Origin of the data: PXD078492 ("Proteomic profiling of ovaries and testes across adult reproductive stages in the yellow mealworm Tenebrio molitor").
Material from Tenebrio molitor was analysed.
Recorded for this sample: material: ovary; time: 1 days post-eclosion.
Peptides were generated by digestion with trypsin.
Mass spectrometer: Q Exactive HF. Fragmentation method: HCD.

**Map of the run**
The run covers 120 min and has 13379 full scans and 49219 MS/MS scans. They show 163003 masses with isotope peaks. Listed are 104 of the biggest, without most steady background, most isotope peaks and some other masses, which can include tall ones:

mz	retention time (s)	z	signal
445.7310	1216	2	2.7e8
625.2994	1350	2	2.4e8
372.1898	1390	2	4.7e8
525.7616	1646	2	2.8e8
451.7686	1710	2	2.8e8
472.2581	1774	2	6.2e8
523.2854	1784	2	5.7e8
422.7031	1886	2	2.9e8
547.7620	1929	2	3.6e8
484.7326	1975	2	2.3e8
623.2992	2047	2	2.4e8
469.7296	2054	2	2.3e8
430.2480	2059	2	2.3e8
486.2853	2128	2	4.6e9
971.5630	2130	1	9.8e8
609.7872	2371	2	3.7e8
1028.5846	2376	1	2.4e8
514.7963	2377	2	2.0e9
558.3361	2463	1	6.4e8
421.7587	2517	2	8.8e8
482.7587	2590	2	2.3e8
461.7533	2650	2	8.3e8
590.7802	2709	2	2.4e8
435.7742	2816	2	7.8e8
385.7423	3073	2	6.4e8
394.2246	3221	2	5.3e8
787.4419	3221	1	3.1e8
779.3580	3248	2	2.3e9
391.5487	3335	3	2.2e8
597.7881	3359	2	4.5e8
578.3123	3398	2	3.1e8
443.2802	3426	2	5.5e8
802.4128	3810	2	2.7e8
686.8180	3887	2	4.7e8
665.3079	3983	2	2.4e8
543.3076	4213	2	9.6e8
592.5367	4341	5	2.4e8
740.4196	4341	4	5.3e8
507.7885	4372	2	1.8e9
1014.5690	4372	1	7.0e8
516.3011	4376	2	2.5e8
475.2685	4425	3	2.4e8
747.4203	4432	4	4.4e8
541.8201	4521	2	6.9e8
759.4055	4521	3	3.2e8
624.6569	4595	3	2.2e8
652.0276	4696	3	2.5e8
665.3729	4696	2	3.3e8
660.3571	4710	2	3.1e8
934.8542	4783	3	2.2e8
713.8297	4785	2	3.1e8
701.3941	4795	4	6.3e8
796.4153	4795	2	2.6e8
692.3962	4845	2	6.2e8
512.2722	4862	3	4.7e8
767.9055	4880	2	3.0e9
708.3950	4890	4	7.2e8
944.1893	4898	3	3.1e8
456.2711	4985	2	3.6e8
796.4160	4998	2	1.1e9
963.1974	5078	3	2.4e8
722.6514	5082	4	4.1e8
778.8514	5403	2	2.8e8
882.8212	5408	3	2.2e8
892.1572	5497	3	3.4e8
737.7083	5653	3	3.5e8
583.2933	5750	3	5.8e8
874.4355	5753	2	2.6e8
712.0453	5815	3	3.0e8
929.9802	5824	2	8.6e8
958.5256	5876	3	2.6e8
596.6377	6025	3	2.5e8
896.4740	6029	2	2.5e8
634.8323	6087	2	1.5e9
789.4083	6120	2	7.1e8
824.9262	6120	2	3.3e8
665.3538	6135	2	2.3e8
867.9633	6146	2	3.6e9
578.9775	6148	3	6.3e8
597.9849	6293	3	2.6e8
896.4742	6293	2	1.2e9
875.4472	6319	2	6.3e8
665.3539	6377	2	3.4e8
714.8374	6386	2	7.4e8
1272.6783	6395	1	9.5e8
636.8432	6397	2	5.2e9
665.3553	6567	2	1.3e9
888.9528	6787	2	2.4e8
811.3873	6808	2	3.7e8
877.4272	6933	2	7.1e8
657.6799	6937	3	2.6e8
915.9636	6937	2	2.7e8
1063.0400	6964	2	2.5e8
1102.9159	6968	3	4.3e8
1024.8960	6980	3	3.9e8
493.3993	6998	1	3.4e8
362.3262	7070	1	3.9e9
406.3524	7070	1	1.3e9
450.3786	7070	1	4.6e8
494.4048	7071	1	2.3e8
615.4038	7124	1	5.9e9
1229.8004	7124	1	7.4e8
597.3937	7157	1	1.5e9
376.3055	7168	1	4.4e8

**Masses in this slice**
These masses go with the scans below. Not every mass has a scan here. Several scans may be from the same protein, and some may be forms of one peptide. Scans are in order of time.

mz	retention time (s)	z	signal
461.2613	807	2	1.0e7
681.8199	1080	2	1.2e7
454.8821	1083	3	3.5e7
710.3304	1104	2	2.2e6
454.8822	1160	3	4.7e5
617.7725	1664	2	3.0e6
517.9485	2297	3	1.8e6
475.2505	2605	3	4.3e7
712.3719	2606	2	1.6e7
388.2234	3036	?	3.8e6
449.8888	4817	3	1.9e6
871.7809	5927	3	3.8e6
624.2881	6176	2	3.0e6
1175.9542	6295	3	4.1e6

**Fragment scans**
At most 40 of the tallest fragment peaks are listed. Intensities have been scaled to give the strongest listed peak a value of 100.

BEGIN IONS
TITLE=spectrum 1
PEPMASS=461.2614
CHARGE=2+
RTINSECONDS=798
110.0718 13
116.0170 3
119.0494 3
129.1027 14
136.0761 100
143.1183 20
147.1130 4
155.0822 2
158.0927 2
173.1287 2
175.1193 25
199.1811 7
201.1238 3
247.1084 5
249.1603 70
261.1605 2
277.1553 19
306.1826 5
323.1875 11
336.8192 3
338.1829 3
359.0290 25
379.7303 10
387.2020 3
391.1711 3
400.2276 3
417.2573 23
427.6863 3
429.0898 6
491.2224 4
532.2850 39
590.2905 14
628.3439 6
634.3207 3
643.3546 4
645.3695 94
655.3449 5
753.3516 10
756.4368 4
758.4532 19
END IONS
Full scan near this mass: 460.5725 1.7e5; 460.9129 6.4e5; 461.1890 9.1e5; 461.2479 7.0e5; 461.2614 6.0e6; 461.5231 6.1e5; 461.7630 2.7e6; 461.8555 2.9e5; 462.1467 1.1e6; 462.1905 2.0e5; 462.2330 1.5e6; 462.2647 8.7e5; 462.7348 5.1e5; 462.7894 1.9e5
Suggested sequence: YLIDNKR [confident]
From: Chemosensory protein CSP9 mRNA (GEV33_003106, A0A0C5DMM7)
Annotation: imm Y (136.0761) | y1-NH3 (158.0927) | y1 (175.1193) | a2 (249.1603) | b2 (277.1553) | y5^2 (323.1875) | y6^2 (379.7303) | y3-NH3 (400.2276) | y3 (417.2573) | y4 (532.2850) | y5-NH3 (628.3439) | y5 (645.3695) | y6 (758.4532)

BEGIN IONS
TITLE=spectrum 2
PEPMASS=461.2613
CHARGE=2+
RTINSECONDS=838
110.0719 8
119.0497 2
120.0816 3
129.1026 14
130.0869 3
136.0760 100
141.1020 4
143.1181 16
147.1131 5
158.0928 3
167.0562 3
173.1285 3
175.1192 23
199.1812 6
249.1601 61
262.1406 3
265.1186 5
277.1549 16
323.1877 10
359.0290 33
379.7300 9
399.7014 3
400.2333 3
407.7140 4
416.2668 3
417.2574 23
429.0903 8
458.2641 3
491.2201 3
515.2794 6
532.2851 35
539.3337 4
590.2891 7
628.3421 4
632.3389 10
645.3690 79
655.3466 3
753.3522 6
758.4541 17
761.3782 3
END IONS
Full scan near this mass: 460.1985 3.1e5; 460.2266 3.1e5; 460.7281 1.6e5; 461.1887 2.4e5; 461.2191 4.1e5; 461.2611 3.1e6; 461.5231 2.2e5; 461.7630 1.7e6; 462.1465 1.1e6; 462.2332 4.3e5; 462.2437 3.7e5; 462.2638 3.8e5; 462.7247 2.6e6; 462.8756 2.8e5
Same precursor as scan 1. Shared peaks include scan 1's b2, y1, y3, y4, y5, y5^2, y6 and y6^2.
Suggested sequence: YLIDNKR [confident]
From: Chemosensory protein CSP9 mRNA (GEV33_003106, A0A0C5DMM7)
Annotation: imm Y (136.0760) | y1-NH3 (158.0928) | y1 (175.1192) | a2 (249.1601) | b2 (277.1549) | y5^2 (323.1877) | y6^2 (379.7300) | y3-NH3 (400.2333) | y3 (417.2574) | y4 (532.2851) | y5-NH3 (628.3421) | y5 (645.3690) | y6 (758.4541)

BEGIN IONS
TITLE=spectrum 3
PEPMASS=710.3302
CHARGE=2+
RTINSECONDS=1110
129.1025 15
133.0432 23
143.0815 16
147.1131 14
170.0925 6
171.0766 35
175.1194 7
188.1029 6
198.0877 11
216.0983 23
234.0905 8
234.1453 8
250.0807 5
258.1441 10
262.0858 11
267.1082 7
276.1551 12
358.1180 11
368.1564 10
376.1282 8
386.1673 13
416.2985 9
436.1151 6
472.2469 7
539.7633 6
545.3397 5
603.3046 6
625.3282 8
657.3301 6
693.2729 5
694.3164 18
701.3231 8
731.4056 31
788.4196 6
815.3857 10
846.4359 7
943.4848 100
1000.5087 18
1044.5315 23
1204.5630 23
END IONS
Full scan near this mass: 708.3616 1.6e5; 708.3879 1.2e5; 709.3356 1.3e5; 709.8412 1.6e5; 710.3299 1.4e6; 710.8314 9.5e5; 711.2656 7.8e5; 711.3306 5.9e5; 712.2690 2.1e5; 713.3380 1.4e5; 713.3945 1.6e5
Suggested sequence: [+57.0215]-GTC[+57.0215]TPDGEELRK [likely]
From: Chemosensory protein CSP9 mRNA (GEV33_003106, A0A0C5DMM7), if the peptide is right
Annotation: y1-H2O (129.1025) | imm C(cam) (133.0432) | y1 (147.1131) | a2 (188.1029) | b2-H2O (198.0877) | b2 (216.0983) | int. TC[+57.0215]-CO (234.0905) | int. TC[+57.0215] (262.0858) | b3-H2O (358.1180) | b3 (376.1282) | y3 (416.2985) | y8^2 (472.2469) | y4 (545.3397) | prec-H2O^2 (701.3231) | y6 (731.4056) | y7 (846.4359) | y8 (943.4848) | y9 (1044.5315) | y10 (1204.5630)

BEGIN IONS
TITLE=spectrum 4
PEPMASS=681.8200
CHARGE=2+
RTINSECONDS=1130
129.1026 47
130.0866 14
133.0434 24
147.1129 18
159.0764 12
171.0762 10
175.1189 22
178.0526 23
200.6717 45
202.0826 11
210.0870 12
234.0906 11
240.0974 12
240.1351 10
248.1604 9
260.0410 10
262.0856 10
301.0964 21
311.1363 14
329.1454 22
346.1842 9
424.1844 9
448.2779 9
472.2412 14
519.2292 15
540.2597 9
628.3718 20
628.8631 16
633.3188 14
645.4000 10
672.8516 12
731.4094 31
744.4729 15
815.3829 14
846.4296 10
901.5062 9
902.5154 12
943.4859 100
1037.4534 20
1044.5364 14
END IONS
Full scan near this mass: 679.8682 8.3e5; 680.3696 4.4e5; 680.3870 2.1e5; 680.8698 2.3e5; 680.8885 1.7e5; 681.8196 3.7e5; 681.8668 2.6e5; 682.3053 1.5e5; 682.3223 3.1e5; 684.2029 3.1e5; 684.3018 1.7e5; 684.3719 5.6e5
Suggested sequence: GTC[+57.0215]TPDGEELRK [confident]
From: Chemosensory protein CSP9 mRNA (GEV33_003106, A0A0C5DMM7)
Annotation: y1-H2O (129.1026) | y1-NH3 (130.0866) | imm C(cam) (133.0434) | y1 (147.1129) | b2 (159.0764) | b3-H2O (301.0964) | y8^2 (472.2412) | y6 (731.4094) | y7 (846.4296) | y8 (943.4859) | y9 (1044.5364)

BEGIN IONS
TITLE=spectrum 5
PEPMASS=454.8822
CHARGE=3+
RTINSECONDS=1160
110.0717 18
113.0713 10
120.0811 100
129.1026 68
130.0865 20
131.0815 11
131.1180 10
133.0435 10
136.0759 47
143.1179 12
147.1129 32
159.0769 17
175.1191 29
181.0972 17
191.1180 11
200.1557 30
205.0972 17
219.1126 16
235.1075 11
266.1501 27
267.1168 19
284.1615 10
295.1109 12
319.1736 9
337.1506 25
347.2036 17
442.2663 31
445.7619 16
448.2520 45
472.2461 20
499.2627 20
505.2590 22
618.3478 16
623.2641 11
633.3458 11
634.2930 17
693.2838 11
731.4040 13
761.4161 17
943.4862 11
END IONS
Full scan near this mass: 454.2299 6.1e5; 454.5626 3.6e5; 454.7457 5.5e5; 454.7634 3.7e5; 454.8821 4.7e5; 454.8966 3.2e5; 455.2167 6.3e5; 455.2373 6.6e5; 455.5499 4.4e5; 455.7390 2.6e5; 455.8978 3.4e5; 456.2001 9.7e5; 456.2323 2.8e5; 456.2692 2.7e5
The same neutral mass as scan 4, at another charge and at about the same time. Recurring here: scan 4's b2, y1, y6, y8 and y8^2.
Suggested sequence: GTC[+57.0215]TPDGEELRK [probable]
From: Chemosensory protein CSP9 mRNA (GEV33_003106, A0A0C5DMM7)
Annotation: y1-H2O (129.1026) | y1-NH3 (130.0865) | a2 (131.0815) | imm C(cam) (133.0435) | y1 (147.1129) | b2 (159.0769) | y8^2 (472.2461) | y6 (731.4040) | y8 (943.4862)

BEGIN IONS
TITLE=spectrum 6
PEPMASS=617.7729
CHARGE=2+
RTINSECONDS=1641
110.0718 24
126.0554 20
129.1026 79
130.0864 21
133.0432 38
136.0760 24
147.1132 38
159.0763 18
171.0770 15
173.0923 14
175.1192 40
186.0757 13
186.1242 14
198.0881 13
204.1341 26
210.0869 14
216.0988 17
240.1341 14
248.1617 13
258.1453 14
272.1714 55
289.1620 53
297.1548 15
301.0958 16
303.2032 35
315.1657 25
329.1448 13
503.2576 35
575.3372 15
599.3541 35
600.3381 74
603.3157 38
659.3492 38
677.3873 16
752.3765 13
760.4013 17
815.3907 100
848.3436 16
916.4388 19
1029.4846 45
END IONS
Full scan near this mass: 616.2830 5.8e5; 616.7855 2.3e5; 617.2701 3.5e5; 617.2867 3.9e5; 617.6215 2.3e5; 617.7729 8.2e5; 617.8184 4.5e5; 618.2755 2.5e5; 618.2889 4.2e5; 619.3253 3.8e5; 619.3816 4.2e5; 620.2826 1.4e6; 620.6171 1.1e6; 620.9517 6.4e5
Against scan 5, the neutral mass is about 128.09 Da lighter. Shared peaks include scan 5's b2. Moved by the same mass: that scan's y6 to 603.3157 (y5 here), y8 to 815.3907 (y7 here).
Suggested sequence: GTC[+57.0215]TPDGEELR [confident]
From: Chemosensory protein CSP9 mRNA (GEV33_003106, A0A0C5DMM7)
Annotation: imm C(cam) (133.0432) | b2 (159.0763) | y1 (175.1192) | b3-H2O (301.0958) | y5 (603.3157) | y7 (815.3907) | y8 (916.4388)

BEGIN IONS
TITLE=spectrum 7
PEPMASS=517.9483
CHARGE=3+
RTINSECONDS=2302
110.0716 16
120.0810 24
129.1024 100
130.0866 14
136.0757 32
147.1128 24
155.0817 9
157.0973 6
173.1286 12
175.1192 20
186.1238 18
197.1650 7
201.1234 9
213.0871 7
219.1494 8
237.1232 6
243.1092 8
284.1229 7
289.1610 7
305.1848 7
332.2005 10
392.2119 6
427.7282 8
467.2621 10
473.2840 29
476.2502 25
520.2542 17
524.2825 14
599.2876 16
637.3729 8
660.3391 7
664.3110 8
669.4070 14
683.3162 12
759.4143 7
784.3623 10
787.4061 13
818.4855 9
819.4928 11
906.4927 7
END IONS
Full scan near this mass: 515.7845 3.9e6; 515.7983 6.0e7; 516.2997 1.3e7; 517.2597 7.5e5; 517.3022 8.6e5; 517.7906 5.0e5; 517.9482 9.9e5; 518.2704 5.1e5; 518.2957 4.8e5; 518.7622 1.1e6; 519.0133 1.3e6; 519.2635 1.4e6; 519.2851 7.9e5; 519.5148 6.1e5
Suggested sequence: KLLPDALHTQC[+57.0215]QK [likely]
From: Chemosensory protein CSP9 mRNA (GEV33_003106, A0A0C5DMM7), if the peptide is right
Annotation: imm H (110.0716) | y1-H2O (129.1024) | y1-NH3 (130.0866) | y1 (147.1128) | y10^2 (599.2876) | y5 (664.3110)

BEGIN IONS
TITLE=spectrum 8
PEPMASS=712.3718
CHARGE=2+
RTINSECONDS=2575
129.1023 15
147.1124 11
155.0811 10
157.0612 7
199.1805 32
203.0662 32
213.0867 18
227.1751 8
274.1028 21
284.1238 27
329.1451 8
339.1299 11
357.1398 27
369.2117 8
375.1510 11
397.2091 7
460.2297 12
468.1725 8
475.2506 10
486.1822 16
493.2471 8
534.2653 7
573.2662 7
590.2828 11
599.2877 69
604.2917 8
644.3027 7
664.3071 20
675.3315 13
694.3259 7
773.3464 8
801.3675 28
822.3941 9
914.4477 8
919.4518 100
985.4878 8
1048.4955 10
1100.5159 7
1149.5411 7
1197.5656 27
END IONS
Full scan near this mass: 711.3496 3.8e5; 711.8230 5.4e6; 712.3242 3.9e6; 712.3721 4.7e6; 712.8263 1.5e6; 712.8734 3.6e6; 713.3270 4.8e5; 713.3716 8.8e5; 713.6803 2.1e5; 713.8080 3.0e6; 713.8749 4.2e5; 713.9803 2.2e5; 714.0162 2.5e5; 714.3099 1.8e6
Suggested sequence: LLPDALHTQC[+57.0215]QK [confident]
From: Chemosensory protein CSP9 mRNA (GEV33_003106, A0A0C5DMM7)
Annotation: y1-H2O (129.1023) | y1 (147.1124) | a2 (199.1805) | b2 (227.1751) | int. PDA (284.1238) | int. LPDA (397.2091) | y8^2 (493.2471) | int. PDALH (534.2653) | y10-H2O^2 (590.2828) | y10^2 (599.2877) | y5 (664.3071) | y6 (801.3675) | y7 (914.4477) | y8 (985.4878) | y9 (1100.5159) | y10 (1197.5656)
Looks chimeric with: SDATEPFAEQAEK, 2+, precursor 711.82. Ions: b2 (203.0662) | b3 (274.1028) | b4 (375.1510) | y4 (475.2506) | y5 (604.2917) | y6 (675.3315) | y7 (822.3941) | y8 (919.4518) | y9 (1048.4955) | y10 (1149.5411)

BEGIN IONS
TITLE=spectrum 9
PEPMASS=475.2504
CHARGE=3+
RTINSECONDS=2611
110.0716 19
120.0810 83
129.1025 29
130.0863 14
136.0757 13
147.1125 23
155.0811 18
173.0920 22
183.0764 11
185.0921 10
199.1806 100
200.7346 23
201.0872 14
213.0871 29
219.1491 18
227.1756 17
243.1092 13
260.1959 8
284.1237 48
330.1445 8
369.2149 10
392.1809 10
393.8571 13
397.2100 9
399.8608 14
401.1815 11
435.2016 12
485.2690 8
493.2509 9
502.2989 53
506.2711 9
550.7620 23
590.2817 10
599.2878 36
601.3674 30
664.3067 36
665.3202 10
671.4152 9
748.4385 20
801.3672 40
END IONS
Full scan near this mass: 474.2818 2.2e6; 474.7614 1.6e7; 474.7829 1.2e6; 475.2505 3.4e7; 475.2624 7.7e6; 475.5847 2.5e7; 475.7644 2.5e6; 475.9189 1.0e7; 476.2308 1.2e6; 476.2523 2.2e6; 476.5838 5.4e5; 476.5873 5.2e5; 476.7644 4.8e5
Same neutral mass as scan 8, at another charge. Shared peaks include scan 8's b2, y1, y5, y6, y8^2 and y10^2.
Suggested sequence: LLPDALHTQC[+57.0215]QK [confident]
From: Chemosensory protein CSP9 mRNA (GEV33_003106, A0A0C5DMM7)
Annotation: imm H (110.0716) | y1-H2O (129.1025) | y1-NH3 (130.0863) | y1 (147.1125) | int. PD-CO (185.0921) | a2 (199.1806) | int. PD (213.0871) | b2 (227.1756) | int. PDA (284.1237) | y6-H2O^2 (392.1809) | int. LPDA (397.2100) | y10^3 (399.8608) | y3 (435.2016) | y8^2 (493.2509) | y9^2 (550.7620) | y10-H2O^2 (590.2817) | y10^2 (599.2878) | y5 (664.3067) | y6 (801.3672)

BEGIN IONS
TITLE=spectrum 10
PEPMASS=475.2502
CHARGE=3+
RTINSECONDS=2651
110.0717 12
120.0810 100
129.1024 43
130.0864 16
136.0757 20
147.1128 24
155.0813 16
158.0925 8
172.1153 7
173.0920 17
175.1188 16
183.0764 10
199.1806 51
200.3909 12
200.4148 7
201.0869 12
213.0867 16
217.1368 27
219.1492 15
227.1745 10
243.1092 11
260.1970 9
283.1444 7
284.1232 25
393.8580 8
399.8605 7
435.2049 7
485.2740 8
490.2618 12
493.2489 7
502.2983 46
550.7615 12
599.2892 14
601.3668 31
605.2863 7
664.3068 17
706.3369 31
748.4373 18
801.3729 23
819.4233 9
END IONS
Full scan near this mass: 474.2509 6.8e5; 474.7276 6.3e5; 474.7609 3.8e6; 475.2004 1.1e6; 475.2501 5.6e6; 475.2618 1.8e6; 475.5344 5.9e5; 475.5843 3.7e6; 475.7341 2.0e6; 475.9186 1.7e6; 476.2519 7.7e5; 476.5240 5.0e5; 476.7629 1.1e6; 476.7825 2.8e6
The same neutral mass as scan 8, in a different charge state. The peaks in common include that scan's b2, y1, y5, y6, y8^2 and y10^2.
Suggested sequence: LLPDALHTQC[+57.0215]QK [confident]
From: Chemosensory protein CSP9 mRNA (GEV33_003106, A0A0C5DMM7)
Annotation: imm H (110.0717) | y1-H2O (129.1024) | y1-NH3 (130.0864) | y1 (147.1128) | a2 (199.1806) | b2 (227.1745) | int. PDA (284.1232) | y10^3 (399.8605) | y3 (435.2049) | y8^2 (493.2489) | y9^2 (550.7615) | y10^2 (599.2892) | y5 (664.3068) | y6 (801.3729)

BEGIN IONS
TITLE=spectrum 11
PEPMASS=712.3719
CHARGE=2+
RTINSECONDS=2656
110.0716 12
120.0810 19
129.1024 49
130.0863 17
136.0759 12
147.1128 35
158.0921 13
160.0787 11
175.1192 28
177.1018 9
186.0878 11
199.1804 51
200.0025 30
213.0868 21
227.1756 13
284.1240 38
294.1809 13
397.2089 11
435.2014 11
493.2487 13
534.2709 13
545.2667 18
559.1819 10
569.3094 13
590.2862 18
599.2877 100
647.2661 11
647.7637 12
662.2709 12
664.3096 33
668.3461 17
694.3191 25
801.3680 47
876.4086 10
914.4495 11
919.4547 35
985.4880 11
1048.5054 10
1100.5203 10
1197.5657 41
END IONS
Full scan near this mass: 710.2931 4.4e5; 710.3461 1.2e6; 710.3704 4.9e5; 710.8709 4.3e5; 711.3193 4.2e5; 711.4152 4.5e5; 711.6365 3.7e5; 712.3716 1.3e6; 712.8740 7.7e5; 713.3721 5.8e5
The same neutral mass as scan 9, in a different charge state. Recurring here: scan 9's b2, y1, y3, y5, y6, y8^2 and y10^2.
Suggested sequence: LLPDALHTQC[+57.0215]QK [confident]
From: Chemosensory protein CSP9 mRNA (GEV33_003106, A0A0C5DMM7)
Annotation: imm H (110.0716) | y1-H2O (129.1024) | y1-NH3 (130.0863) | y1 (147.1128) | a2 (199.1804) | int. PD (213.0868) | b2 (227.1756) | int. PDA (284.1240) | int. LPDA (397.2089) | y3 (435.2014) | y8^2 (493.2487) | int. PDALH (534.2709) | y10-H2O^2 (590.2862) | y10^2 (599.2877) | y5 (664.3096) | y6 (801.3680) | y7 (914.4495) | y8 (985.4880) | y9 (1100.5203) | y10 (1197.5657)

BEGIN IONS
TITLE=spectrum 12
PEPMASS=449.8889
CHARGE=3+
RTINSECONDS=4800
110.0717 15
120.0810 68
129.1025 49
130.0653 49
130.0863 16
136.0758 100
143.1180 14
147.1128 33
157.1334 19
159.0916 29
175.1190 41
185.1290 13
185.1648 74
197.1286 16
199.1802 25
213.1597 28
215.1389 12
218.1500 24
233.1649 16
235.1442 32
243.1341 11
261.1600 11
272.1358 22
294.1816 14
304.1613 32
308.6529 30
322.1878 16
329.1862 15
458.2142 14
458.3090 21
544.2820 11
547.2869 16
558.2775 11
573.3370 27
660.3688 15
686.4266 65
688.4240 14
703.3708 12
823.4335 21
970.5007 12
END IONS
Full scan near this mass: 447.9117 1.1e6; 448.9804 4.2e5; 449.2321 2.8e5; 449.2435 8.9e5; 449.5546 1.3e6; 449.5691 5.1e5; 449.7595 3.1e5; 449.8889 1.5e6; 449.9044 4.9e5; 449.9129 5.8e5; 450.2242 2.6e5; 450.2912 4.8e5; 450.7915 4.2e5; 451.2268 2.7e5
Suggested sequence: RDWWNELEAK isolated at M+1 [probable]
From: Chemosensory protein CSP9 mRNA (GEV33_003106, A0A0C5DMM7)
Annotation: y1-H2O (129.1025) | y1-NH3 (130.0863) | y1 (147.1128) | imm W (159.0916) | y2 (218.1500) | b2 (272.1358) | y3-H2O (329.1862) | b3 (458.2142)

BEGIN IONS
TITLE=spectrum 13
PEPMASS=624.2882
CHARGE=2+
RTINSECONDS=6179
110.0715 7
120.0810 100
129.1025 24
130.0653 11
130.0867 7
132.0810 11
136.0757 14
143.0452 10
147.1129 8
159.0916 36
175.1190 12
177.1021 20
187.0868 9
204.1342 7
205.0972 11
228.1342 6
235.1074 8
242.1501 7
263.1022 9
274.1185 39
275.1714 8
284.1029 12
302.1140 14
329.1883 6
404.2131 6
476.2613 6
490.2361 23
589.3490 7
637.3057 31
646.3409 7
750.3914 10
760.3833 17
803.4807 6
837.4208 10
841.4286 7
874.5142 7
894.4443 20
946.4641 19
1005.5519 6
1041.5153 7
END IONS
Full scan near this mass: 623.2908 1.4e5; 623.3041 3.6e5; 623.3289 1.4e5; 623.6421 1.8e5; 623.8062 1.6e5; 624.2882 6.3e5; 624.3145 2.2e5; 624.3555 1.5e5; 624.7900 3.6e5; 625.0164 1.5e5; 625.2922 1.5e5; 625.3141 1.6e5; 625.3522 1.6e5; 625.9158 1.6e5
Suggested sequence: DWWNELE[+57.0215]AK [possible]
From: Chemosensory protein CSP9 mRNA (GEV33_003106, A0A0C5DMM7), if the peptide is right
Annotation: y1-H2O (129.1025) | y1-NH3 (130.0867) | y1 (147.1129) | imm W (159.0916) | a2 (274.1185) | b2-H2O (284.1029) | b2 (302.1140) | y3 (404.2131) | y5 (646.3409) | y6 (760.3833) | y7 (946.4641)

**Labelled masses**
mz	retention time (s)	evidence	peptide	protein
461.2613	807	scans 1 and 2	YLIDNKR	Chemosensory protein CSP9 mRNA (A0A0C5DMM7)
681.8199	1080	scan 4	GTC[+57.0215]TPDGEELRK	Chemosensory protein CSP9 mRNA (A0A0C5DMM7)
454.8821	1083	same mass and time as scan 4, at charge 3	GTC[+57.0215]TPDGEELRK	Chemosensory protein CSP9 mRNA (A0A0C5DMM7)
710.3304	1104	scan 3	[+57.0215]-GTC[+57.0215]TPDGEELRK (uncertain)	Chemosensory protein CSP9 mRNA (A0A0C5DMM7), if the peptide is right
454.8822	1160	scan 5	GTC[+57.0215]TPDGEELRK	Chemosensory protein CSP9 mRNA (A0A0C5DMM7)
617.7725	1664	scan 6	GTC[+57.0215]TPDGEELR	Chemosensory protein CSP9 mRNA (A0A0C5DMM7)
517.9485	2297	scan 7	KLLPDALHTQC[+57.0215]QK (uncertain)	Chemosensory protein CSP9 mRNA (A0A0C5DMM7), if the peptide is right
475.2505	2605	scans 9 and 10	LLPDALHTQC[+57.0215]QK	Chemosensory protein CSP9 mRNA (A0A0C5DMM7)
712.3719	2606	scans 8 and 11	LLPDALHTQC[+57.0215]QK	Chemosensory protein CSP9 mRNA (A0A0C5DMM7)
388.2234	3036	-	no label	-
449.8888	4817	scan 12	RDWWNELEAK isolated at M+1	Chemosensory protein CSP9 mRNA (A0A0C5DMM7)
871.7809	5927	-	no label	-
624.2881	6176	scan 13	DWWNELE[+57.0215]AK (only a guess)	Chemosensory protein CSP9 mRNA (A0A0C5DMM7), if the peptide is right
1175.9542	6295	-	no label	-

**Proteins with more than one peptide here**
- Scans 1, 2, 4, 5, 6, 8, 9, 10, 11 and 12: 5 peptides of Chemosensory protein CSP9 mRNA (GEV33_003106, A0A0C5DMM7). These scans cover residues 54-77 and 92-107 of its 129 residues. Scans 3, 7 and 13 may belong here too.